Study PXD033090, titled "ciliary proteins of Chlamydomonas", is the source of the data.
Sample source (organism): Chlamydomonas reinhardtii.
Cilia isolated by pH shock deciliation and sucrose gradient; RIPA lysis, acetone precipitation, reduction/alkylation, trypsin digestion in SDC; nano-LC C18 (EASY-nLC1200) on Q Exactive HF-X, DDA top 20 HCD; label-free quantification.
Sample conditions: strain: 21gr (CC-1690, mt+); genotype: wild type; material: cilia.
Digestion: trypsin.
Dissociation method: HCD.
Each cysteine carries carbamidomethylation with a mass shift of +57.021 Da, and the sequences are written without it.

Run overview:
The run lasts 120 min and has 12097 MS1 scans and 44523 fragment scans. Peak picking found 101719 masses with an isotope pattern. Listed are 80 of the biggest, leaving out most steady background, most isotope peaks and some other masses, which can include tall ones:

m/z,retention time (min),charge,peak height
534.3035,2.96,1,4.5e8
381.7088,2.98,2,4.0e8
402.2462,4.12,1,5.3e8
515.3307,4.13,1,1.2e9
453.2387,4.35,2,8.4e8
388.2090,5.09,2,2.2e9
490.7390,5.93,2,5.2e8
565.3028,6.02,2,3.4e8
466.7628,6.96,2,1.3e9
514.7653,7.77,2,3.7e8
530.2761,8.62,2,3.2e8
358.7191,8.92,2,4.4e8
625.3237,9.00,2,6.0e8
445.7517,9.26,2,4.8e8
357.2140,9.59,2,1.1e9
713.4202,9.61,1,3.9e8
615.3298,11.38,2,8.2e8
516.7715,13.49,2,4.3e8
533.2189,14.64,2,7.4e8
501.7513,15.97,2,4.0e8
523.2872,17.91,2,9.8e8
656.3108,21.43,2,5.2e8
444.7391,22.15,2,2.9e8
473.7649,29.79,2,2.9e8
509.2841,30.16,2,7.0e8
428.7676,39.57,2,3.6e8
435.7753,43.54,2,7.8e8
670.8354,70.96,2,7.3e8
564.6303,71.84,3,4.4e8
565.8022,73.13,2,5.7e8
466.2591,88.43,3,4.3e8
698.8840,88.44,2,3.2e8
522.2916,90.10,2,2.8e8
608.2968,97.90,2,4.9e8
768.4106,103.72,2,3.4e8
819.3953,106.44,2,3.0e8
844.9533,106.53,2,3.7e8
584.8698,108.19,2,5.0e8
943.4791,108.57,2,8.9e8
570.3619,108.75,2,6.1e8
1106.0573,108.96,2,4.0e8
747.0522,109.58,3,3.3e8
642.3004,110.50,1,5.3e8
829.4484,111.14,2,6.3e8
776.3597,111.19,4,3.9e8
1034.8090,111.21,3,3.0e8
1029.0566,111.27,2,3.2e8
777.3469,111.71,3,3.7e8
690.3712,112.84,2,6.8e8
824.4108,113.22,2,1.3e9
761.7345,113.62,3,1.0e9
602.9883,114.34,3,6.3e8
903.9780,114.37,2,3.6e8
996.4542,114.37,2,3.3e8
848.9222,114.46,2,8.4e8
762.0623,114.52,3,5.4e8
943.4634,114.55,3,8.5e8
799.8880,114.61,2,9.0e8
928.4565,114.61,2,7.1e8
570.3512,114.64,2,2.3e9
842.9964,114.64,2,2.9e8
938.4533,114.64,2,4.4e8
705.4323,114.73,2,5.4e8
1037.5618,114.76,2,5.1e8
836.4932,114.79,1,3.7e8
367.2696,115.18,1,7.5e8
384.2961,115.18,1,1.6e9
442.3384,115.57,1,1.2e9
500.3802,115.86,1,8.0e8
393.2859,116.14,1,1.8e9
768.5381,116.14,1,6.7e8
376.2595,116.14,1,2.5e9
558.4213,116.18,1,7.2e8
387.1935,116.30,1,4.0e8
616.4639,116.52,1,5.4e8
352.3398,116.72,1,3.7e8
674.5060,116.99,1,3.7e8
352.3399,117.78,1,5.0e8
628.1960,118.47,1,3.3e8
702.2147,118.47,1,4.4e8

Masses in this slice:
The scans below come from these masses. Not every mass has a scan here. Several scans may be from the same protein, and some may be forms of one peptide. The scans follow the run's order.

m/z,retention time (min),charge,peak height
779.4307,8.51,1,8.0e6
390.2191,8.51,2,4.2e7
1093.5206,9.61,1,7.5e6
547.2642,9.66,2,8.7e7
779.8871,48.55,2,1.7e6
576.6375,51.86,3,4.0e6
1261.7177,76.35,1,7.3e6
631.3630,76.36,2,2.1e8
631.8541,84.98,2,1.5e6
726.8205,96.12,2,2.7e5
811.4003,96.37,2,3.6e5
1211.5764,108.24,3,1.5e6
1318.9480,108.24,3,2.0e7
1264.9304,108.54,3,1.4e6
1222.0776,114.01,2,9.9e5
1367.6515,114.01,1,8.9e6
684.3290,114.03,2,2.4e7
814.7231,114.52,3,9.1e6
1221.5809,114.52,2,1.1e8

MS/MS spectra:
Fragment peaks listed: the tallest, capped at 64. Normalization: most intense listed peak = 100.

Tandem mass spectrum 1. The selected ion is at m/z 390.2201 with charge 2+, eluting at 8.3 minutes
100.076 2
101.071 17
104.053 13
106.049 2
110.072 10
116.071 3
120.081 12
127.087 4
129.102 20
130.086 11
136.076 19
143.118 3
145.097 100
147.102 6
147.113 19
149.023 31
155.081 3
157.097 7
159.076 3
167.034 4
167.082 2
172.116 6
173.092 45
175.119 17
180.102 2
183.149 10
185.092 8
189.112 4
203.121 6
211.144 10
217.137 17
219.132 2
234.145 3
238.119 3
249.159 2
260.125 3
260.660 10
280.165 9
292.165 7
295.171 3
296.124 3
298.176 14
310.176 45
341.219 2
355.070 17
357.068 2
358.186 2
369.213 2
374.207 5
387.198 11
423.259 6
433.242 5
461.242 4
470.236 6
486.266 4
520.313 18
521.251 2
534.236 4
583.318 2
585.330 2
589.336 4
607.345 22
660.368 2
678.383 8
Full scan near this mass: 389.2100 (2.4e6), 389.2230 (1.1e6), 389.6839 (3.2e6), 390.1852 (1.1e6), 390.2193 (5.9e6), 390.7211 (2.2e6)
Possible identities:
1. TASPIYK (prob. 0.99)
Identified fragments: 129.102 y1-H2O; 130.086 y1-NH3; 136.076 imm Y; 145.097 a2; 147.113 y1; 155.081 b2-H2O; 157.097 internal SP-CO; 159.076 internal AS; 167.082 internal SP-H2O; 173.092 b2; 183.149 internal PI-CO; 185.092 internal SP; 211.144 internal PI; 260.125 b3; 260.660 y4 2+; 280.165 internal SPI-H2O; 292.165 y2-H2O; 295.171 y5-H2O 2+; 298.176 internal SPI; 310.176 y2; 369.213 internal ASPI; 374.207 internal PIY; 423.259 y3; 461.242 internal SPIY; 520.313 y4; 589.336 y5-H2O; 607.345 y5; 660.368 y6-H2O; 678.383 y6

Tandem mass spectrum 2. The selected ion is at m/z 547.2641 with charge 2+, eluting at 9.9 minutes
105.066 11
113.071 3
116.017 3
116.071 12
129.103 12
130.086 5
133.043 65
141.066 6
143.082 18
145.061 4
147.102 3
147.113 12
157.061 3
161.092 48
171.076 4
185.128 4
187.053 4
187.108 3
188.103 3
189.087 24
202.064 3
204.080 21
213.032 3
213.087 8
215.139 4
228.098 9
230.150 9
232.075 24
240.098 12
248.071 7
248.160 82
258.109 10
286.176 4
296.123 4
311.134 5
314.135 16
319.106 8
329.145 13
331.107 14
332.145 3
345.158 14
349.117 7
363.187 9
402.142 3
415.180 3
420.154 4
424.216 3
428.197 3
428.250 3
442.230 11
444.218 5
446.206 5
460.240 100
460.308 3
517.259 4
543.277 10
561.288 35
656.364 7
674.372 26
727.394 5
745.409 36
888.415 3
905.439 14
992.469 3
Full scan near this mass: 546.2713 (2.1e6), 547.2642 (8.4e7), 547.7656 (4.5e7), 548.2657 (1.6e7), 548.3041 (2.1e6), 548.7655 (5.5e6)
Possible identities:
1. TSCALTPDTK (prob. 0.99)
Identified fragments: 129.103 y1-H2O; 130.086 y1-NH3; 133.043 imm C(cam); 147.113 y1; 161.092 a2; 171.076 b2-H2O; 185.128 internal AL; 189.087 b2; 204.080 internal CA-CO; 213.087 internal PD; 215.139 internal LT; 230.150 y2-H2O; 232.075 internal CA; 248.071 internal SC; 248.160 y2; 286.176 internal ALT; 296.123 internal TPD-H2O; 314.135 internal TPD; 319.106 internal SCA; 331.107 b3-H2O; 345.158 internal CAL; 349.117 b3; 363.187 y3; 402.142 b4-H2O; 415.180 internal TPDT; 420.154 b4; 442.230 y4-H2O; 444.218 y8-H2O 2+; 446.206 internal CALT; 460.240 y4; 543.277 y5-H2O; 561.288 y5; 656.364 y6-H2O; 674.372 y6; 727.394 y7-H2O; 745.409 y7; 888.415 y8-NH3; 905.439 y8; 992.469 y9

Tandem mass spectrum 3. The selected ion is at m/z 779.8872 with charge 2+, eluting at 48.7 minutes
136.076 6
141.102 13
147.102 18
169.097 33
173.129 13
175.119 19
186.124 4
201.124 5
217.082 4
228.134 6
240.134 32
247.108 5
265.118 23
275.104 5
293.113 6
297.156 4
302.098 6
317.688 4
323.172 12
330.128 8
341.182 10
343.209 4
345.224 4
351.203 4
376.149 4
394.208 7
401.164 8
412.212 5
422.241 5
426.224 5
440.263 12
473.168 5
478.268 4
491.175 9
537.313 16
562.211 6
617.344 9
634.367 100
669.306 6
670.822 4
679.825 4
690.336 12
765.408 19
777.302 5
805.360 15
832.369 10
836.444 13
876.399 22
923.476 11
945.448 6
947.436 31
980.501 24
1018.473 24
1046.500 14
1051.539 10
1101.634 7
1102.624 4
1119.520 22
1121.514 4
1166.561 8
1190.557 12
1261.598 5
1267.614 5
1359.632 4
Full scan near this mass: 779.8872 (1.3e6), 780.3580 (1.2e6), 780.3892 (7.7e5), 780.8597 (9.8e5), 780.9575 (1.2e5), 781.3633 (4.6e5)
Possible identities:
1. SLPAATAAADCNAAVR (prob. 0.99)
Identified fragments: 173.129 a2; 175.119 y1; 201.124 b2; 240.134 internal PAA; 341.182 internal PAAT; 345.224 y3; 351.203 b4-H2O; 422.241 b5-H2O; 670.822 y14-H2O 2+; 679.825 y14 2+; 690.336 y6; 805.360 y7; 876.399 y8; 947.436 y9; 1018.473 y10; 1119.520 y11; 1190.557 y12; 1261.598 y13

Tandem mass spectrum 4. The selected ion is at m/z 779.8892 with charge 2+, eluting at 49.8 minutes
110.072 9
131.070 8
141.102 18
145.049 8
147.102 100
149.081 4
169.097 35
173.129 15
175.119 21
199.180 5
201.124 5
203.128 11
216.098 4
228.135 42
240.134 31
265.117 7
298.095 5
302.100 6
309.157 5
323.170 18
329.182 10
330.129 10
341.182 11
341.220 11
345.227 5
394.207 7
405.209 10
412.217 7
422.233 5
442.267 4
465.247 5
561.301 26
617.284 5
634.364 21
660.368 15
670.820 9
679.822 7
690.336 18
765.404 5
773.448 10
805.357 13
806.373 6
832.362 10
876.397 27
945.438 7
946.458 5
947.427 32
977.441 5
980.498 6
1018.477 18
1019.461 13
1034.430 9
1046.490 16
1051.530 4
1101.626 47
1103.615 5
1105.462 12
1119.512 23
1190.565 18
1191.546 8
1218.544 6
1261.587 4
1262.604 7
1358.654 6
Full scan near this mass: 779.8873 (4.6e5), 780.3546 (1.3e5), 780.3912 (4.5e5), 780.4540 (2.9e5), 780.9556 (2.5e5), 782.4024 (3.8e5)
Same precursor as scan 3. Shared peaks include that scan's y7, y8, y9, y10, y11, y12, y13 and y14 2+.
Possible identities:
1. SLPAATAAADCNAAVR (prob. 0.99)
Identified fragments: 173.129 a2; 175.119 y1; 201.124 b2; 240.134 internal PAA; 341.182 internal PAAT; 345.227 y3; 412.217 internal PAATA; 422.233 b5-H2O; 670.820 y14-H2O 2+; 679.822 y14 2+; 690.336 y6; 805.357 y7; 876.397 y8; 947.427 y9; 1018.477 y10; 1119.512 y11; 1190.565 y12; 1261.587 y13; 1358.654 y14

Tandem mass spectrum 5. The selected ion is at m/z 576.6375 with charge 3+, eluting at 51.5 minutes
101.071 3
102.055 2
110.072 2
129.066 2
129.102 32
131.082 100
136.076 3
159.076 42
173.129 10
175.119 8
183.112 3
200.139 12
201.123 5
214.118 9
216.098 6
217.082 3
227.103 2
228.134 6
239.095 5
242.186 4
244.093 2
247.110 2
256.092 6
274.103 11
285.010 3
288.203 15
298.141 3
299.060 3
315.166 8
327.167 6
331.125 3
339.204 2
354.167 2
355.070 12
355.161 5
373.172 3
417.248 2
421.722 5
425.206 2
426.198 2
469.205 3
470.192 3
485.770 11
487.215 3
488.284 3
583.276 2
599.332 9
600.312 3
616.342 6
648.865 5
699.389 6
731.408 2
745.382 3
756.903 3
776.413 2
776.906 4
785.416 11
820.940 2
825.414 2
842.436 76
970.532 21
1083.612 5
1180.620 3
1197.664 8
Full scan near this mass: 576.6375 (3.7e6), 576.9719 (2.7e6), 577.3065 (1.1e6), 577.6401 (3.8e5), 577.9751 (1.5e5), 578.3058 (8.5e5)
Possible identities:
1. SAGDTVNIKPEQAELR (prob. 0.99)
Identified fragments: 101.071 imm Q; 102.055 imm E; 129.066 internal AG; 131.082 a2; 159.076 b2; 173.129 internal TV-CO; 175.119 y1; 183.112 internal TV-H2O; 200.139 internal NI-CO; 201.123 internal TV; 214.118 internal VN; 216.098 b3; 217.082 internal DT; 227.103 internal PE; 228.134 internal NI; 242.186 internal IK; 244.093 internal AGD; 256.092 internal GDT-H2O; 274.103 internal GDT; 288.203 y2; 315.166 internal TVN; 331.125 b4; 355.161 internal PEQ; 373.172 internal GDTV; 417.248 y3; 421.722 y7 2+; 426.198 internal PEQA; 485.770 y8 2+; 488.284 y4; 599.332 y10 2+; 616.342 y5; 648.865 y11 2+; 699.389 y12 2+; 745.382 y6; 756.903 y13 2+; 776.413 y14-H2O 2+; 776.906 y14-NH3 2+; 785.416 y14 2+; 820.940 y15 2+; 825.414 y7-NH3; 842.436 y7; 970.532 y8; 1083.612 y9; 1180.620 y10-NH3; 1197.664 y10

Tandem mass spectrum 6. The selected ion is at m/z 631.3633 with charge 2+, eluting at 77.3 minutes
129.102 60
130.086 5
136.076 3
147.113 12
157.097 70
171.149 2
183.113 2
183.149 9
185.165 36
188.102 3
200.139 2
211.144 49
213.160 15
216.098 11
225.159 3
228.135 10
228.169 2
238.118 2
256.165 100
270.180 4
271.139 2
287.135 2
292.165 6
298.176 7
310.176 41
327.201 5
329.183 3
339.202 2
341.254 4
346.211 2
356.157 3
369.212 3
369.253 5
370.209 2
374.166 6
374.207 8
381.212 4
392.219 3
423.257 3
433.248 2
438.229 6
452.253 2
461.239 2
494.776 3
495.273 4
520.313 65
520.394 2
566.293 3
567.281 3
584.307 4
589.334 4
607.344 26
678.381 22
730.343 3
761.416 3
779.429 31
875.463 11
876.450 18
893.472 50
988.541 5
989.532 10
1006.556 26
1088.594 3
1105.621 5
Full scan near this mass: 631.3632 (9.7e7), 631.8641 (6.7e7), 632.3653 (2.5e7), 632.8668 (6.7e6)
Against scan 1, this peptide measures about 482.29 Da heavier. Shared peaks include that scan's y1, y2, y3, y4, y5 and y6.
Possible identities:
1. GVVLNTASPIYK (prob. 0.99)
Identified fragments: 129.102 a2; 130.086 y1-NH3; 136.076 imm Y; 147.113 y1; 157.097 b2; 183.149 internal PI-CO; 185.165 internal VL-CO; 188.102 internal NT-CO; 200.139 internal LN-CO; 211.144 internal PI; 213.160 internal VL; 216.098 internal NT; 228.135 internal LN; 228.169 a3; 256.165 b3; 287.135 internal NTA; 292.165 y2-H2O; 298.176 internal SPI; 310.176 y2; 327.201 internal VLN; 329.183 internal LNT; 341.254 a4; 369.212 internal ASPI; 369.253 b4; 374.166 internal NTAS; 374.207 internal PIY; 381.212 y7-H2O 2+; 423.257 y3; 438.229 y8-H2O 2+; 461.239 internal SPIY; 494.776 y9-H2O 2+; 495.273 y9-NH3 2+; 520.313 y4; 589.334 y5-H2O; 607.344 y5; 678.381 y6; 761.416 y7-H2O; 779.429 y7; 875.463 y8-H2O; 876.450 y8-NH3; 893.472 y8; 988.541 y9-H2O; 989.532 y9-NH3; 1006.556 y9; 1088.594 y10-NH3; 1105.621 y10

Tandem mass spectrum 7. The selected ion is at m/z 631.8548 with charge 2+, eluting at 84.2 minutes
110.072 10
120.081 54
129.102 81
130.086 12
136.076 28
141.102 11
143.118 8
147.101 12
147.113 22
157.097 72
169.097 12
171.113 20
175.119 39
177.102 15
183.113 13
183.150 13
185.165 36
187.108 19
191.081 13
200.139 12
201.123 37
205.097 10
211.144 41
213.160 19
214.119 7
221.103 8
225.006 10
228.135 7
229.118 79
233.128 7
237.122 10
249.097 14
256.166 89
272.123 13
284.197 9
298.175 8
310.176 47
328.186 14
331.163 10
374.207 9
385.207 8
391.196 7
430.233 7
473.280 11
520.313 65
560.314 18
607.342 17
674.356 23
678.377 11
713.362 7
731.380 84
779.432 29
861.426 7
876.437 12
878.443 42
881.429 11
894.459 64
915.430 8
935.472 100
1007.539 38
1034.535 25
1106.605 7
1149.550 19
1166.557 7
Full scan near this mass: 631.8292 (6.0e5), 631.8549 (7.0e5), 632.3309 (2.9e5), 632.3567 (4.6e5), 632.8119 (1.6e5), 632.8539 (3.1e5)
Relative to scan 6, the neutral mass is about 0.98 Da heavier. Shared peaks include that scan's b2, b3, y1, y2, y4, y5, y6 and y7. Shifted by that mass: that scan's y8 to 894.459, y9 to 1007.539, y10 to 1106.605.
Possible identities:
1. GVVLN[+0.9840]TASPIYK (prob. 0.99)
Identified fragments: 129.102 a2; 130.086 y1-NH3; 136.076 imm Y; 147.113 y1; 157.097 b2; 256.166 b3; 298.175 internal SPI; 310.176 y2; 328.186 internal VLN[+0.9840]; 374.207 internal PIY; 520.313 y4; 607.342 y5; 678.377 y6; 779.432 y7; 876.437 y8-H2O; 894.459 y8; 1007.539 y9; 1106.605 y10

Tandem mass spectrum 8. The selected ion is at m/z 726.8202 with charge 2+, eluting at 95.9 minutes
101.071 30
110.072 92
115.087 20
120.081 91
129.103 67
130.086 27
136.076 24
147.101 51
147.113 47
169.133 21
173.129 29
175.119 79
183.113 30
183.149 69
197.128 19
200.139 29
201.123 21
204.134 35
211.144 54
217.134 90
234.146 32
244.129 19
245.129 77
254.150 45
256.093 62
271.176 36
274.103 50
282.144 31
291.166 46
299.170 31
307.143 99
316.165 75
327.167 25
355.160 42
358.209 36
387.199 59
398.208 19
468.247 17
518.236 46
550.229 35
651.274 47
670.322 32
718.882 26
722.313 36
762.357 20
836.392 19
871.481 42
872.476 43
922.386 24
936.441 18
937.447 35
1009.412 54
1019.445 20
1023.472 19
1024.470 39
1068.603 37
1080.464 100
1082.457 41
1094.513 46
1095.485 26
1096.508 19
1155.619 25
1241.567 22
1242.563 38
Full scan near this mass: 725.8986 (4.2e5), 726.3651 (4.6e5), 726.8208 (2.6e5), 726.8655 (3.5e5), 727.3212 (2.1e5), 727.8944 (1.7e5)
Possible identities:
1. N[+0.9840]GTVASCMLMPDR (prob. 0.98)
Identified fragments: 175.119 y1; 256.093 b3-H2O; 274.103 b3; 355.160 b4-H2O; 387.199 y3; 518.236 y4; 762.357 y6; 922.386 y7; 1009.412 y8; 1080.464 y9

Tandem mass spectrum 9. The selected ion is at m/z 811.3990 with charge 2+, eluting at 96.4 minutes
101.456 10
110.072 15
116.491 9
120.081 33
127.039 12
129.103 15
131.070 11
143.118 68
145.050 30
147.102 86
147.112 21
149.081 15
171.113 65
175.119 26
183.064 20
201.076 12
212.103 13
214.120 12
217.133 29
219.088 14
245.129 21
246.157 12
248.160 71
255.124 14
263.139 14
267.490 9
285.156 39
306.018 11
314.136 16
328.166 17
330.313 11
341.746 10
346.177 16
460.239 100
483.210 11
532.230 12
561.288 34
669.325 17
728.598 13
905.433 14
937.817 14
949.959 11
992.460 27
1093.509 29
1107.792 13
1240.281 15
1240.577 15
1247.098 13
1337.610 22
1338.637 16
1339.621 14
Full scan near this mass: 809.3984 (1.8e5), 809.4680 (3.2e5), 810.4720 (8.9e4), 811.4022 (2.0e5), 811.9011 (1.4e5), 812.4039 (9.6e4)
Against scan 2, this peptide measures about 528.27 Da heavier. Shared peaks include scan 2's y1, y2, y4, y5, y8 and y9.
Possible identities:
1. AVNPFTSCALTPDTK (prob. 0.99)
Identified fragments: 120.081 imm F; 129.103 y1-H2O; 143.118 a2; 147.112 y1; 171.113 b2; 212.103 internal NP; 214.120 internal VN; 217.133 internal PF-CO; 245.129 internal PF; 248.160 y2; 285.156 b3; 314.136 internal TPD; 328.166 internal PFT-H2O; 346.177 internal PFT; 460.239 y4; 561.288 y5; 669.325 y12 2+; 905.433 y8; 992.460 y9; 1093.509 y10; 1240.577 y11

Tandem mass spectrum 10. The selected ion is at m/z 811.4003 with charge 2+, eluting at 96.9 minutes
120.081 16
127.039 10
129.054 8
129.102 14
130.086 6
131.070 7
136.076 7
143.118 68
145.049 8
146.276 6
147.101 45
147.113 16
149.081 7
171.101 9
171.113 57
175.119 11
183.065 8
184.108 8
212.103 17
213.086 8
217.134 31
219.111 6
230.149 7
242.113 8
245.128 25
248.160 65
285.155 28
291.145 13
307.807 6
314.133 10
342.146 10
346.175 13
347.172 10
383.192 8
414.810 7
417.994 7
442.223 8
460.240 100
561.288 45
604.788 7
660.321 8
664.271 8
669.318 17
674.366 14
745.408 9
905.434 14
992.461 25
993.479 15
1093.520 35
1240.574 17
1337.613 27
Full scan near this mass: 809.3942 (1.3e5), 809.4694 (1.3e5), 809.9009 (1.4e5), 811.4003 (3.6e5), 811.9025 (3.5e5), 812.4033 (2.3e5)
Same precursor as scan 9. Shared peaks include scan 9's y2, y4, y5, y8, y9, y10, y11 and y12 2+.
Possible identities:
1. AVNPFTSCALTPDTK (prob. 0.99)
Identified fragments: 120.081 imm F; 129.102 y1-H2O; 130.086 y1-NH3; 143.118 a2; 147.113 y1; 171.113 b2; 184.108 internal NP-CO; 212.103 internal NP; 213.086 internal PD; 217.134 internal PF-CO; 230.149 y2-H2O; 245.128 internal PF; 248.160 y2; 285.155 b3; 314.133 internal TPD; 346.175 internal PFT; 442.223 y4-H2O; 460.240 y4; 561.288 y5; 660.321 y12-H2O 2+; 664.271 internal PFTSCA; 669.318 y12 2+; 674.366 y6; 745.408 y7; 905.434 y8; 992.461 y9; 1093.520 y10; 1240.574 y11

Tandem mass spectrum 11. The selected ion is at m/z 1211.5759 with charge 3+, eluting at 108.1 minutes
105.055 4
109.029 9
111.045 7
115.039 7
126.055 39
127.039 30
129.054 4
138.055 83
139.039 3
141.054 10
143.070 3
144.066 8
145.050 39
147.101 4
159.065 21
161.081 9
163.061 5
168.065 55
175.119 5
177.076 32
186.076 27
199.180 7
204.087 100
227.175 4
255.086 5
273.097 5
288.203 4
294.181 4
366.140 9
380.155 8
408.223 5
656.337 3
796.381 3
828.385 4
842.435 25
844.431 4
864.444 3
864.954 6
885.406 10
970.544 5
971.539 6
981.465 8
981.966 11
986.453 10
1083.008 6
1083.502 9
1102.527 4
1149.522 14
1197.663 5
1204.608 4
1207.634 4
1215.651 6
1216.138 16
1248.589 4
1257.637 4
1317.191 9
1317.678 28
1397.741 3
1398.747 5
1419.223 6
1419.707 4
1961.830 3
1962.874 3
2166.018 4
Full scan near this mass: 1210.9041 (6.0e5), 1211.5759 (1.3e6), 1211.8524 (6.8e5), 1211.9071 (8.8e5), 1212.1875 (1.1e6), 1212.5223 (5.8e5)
Possible identities: unknown

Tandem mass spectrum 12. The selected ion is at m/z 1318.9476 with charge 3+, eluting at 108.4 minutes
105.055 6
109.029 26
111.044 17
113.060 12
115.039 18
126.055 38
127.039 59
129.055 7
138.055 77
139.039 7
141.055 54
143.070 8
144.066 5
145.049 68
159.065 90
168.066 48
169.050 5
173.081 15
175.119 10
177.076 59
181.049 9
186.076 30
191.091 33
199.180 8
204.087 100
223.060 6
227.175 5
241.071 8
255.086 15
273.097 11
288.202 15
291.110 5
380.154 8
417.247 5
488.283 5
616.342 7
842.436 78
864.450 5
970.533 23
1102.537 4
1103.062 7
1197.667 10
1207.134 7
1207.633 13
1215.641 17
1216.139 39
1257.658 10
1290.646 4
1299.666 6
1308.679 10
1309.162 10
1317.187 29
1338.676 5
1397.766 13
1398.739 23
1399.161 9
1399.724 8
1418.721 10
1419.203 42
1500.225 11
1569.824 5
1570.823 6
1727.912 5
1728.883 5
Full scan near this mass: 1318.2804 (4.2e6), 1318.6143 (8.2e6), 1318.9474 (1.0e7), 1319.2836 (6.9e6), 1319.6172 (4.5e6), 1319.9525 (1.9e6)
Possible identities:
1. LLSAGNFSAGDTVNIKPEQAELR with an N-glycan of about 1525 Da, composition not settled (prob. 0.90)
Identified fragments: 138.055 ox HexNAc fragment; 144.066 ox HexNAc fragment; 168.066 ox HexNAc-2H2O; 175.119 y1; 186.076 ox HexNAc-H2O; 199.180 a2; 204.087 ox HexNAc; 227.175 b2; 288.202 y2; 417.247 y3; 488.283 y4; 616.342 y5; 842.436 y7; 864.450 y16 2+; 970.533 y8; 1197.667 y10; 1215.641 Y0 2+; 1216.139 Y0 2+ isotope; 1317.187 Y1 2+; 1397.766 y12; 1418.721 Y2 2+; 1569.824 y14; 1570.823 b16-H2O

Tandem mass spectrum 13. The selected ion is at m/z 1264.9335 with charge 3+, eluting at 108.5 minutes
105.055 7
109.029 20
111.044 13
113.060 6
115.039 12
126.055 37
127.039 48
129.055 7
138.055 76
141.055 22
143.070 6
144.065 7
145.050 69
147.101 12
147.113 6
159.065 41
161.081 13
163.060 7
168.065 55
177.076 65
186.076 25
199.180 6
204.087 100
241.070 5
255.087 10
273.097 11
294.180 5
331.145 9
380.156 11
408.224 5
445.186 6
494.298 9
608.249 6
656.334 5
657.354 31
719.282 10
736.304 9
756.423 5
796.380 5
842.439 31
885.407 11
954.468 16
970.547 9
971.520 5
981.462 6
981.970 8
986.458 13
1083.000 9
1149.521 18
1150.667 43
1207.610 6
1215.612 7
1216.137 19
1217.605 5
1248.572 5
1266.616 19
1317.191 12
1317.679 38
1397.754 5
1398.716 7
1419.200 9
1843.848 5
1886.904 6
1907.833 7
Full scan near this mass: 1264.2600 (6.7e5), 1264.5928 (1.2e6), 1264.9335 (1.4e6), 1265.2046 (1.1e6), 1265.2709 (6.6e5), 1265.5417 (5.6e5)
Possible identities: no reliable match

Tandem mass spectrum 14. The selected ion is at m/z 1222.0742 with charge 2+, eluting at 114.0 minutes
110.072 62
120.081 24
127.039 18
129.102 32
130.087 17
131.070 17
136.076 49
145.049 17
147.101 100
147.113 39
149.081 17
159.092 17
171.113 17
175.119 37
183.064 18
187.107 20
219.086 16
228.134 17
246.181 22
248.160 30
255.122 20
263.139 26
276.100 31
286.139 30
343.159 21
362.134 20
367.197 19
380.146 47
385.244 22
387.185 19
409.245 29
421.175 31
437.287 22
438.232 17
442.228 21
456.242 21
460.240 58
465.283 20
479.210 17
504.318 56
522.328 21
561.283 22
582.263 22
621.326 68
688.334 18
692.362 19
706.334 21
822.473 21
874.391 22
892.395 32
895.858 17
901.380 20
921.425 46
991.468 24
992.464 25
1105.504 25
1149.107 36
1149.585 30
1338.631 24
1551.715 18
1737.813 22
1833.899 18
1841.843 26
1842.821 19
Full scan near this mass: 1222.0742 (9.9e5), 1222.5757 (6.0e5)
Possible identities: no peptide assigned

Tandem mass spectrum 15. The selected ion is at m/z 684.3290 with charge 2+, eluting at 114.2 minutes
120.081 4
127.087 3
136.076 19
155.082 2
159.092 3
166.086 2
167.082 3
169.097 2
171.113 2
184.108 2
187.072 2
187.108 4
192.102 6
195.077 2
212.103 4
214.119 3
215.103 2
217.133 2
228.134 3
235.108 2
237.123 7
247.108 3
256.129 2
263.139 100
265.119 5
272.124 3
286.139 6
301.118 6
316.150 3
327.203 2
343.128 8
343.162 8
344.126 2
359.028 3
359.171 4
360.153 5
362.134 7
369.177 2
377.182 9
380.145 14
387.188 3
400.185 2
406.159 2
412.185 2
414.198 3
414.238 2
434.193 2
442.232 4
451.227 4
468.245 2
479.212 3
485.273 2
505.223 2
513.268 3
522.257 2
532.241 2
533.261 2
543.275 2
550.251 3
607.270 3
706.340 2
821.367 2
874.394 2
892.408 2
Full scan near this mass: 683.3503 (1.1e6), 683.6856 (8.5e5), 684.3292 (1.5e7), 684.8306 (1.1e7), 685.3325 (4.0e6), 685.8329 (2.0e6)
Possible identities:
1. YTDVAGVDAVNPF (prob. 0.99)
Identified fragments: 120.081 imm F; 136.076 imm Y; 166.086 y1; 171.113 internal VA; 184.108 internal NP-CO; 187.072 internal DA; 187.108 internal DV-CO; 212.103 internal NP; 214.119 internal VN; 215.103 internal DV; 228.134 internal VAG; 237.123 a2; 247.108 b2-H2O; 263.139 y2; 265.119 b2; 272.124 internal GVD; 286.139 internal DVA; 316.150 internal TDV; 327.203 internal VAGV; 343.162 internal DVAG; 359.171 y3-H2O; 360.153 y3-NH3; 362.134 b3-H2O; 377.182 y3; 380.145 b3; 387.188 internal TDVA; 400.185 internal DAVN; 479.212 b4; 522.257 a5; 532.241 b5-H2O; 550.251 b5; 607.270 b6; 706.340 b7; 821.367 b8; 874.394 b9-H2O; 892.408 b9

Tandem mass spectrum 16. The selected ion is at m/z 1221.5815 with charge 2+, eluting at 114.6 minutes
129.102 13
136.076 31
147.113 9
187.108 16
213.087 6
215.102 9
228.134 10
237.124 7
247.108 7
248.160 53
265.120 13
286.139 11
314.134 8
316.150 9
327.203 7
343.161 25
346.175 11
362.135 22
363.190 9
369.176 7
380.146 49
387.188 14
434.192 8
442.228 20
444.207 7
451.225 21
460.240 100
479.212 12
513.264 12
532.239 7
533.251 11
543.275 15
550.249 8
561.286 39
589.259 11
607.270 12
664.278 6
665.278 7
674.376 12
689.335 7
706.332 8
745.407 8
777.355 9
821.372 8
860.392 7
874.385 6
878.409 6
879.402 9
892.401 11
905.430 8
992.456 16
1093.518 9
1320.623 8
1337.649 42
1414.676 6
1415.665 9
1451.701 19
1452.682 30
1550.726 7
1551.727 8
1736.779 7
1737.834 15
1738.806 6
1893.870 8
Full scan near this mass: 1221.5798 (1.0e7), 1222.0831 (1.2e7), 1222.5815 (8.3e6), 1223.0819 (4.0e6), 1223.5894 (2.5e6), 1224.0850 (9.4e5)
Against scan 10, the neutral mass is about 820.36 Da heavier. Shared peaks include scan 10's y2, y4, y5, y6, y7, y8, y9 and y10.
Possible identities:
1. YTDVAGVDAVNPFTSCALTPDTK (prob. 0.99)
Identified fragments: 129.102 y1-H2O; 136.076 imm Y; 147.113 y1; 187.108 internal DV-CO; 213.087 internal PD; 215.102 internal DV; 228.134 internal VAG; 237.124 a2; 247.108 b2-H2O; 248.160 y2; 265.120 b2; 286.139 internal DVA; 314.134 internal TPD; 316.150 internal TDV; 327.203 internal VAGV; 343.161 internal DVAG; 346.175 internal PFT; 362.135 b3-H2O; 363.190 y3; 380.146 b3; 387.188 internal TDVA; 442.228 y4-H2O; 460.240 y4; 479.212 b4; 532.239 b5-H2O; 543.275 y5-H2O; 550.249 b5; 561.286 y5; 589.259 b6-H2O; 607.270 b6; 664.278 internal PFTSCA; 674.376 y6; 706.332 b7; 745.407 y7; 821.372 b8; 860.392 y16-NH3 2+; 874.385 b9-H2O; 892.401 b9; 905.430 y8; 992.456 y9; 1093.518 y10; 1320.623 y12-NH3; 1337.649 y12; 1451.701 y13; 1550.726 y14; 1551.727 y14 isotope

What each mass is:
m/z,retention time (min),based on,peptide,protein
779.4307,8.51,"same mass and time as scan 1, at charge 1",TASPIYK,Uncharacterized protein (A0A2K3DCH9)
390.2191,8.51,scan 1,TASPIYK,Uncharacterized protein (A0A2K3DCH9)
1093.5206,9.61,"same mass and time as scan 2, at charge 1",TSCALTPDTK,Uncharacterized protein (A0A2K3DCH9)
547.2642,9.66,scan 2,TSCALTPDTK,Uncharacterized protein (A0A2K3DCH9)
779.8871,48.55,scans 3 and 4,SLPAATAAADCNAAVR,Uncharacterized protein (A0A2K3DCH9)
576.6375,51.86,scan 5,SAGDTVNIKPEQAELR,Uncharacterized protein (A0A2K3DCH9)
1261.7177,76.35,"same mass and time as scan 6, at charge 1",GVVLNTASPIYK,Uncharacterized protein (A0A2K3DCH9)
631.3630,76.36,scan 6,GVVLNTASPIYK,Uncharacterized protein (A0A2K3DCH9)
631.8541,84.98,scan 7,GVVLN[+0.9840]TASPIYK,Uncharacterized protein (A0A2K3DCH9)
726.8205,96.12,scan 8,N[+0.9840]GTVASCMLMPDR,Uncharacterized protein (A0A2K3DCH9)
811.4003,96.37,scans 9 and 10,AVNPFTSCALTPDTK,Uncharacterized protein (A0A2K3DCH9)
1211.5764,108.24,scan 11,unknown,-
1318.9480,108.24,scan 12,"LLSAGNFSAGDTVNIKPEQAELR with an N-glycan of about 1525 Da, composition not settled",Uncharacterized protein (A0A2K3DCH9)
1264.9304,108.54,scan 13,unknown,-
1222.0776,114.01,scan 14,unknown,-
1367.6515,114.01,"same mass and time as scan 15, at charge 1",YTDVAGVDAVNPF,Uncharacterized protein (A0A2K3DCH9)
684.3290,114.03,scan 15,YTDVAGVDAVNPF,Uncharacterized protein (A0A2K3DCH9)
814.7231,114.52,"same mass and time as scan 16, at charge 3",YTDVAGVDAVNPFTSCALTPDTK,Uncharacterized protein (A0A2K3DCH9)
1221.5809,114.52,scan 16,YTDVAGVDAVNPFTSCALTPDTK,Uncharacterized protein (A0A2K3DCH9)

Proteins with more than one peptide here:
- Scans 1, 2, 3, 4, 5, 6, 7, 8, 9, 10, 12, 15 and 16: 10 peptides of Uncharacterized protein (CHLRE_09g392867v5, A0A2K3DCH9). These scans cover residues 3569-3619, 3702-3714 and 3721-3743 of its 4389 residues.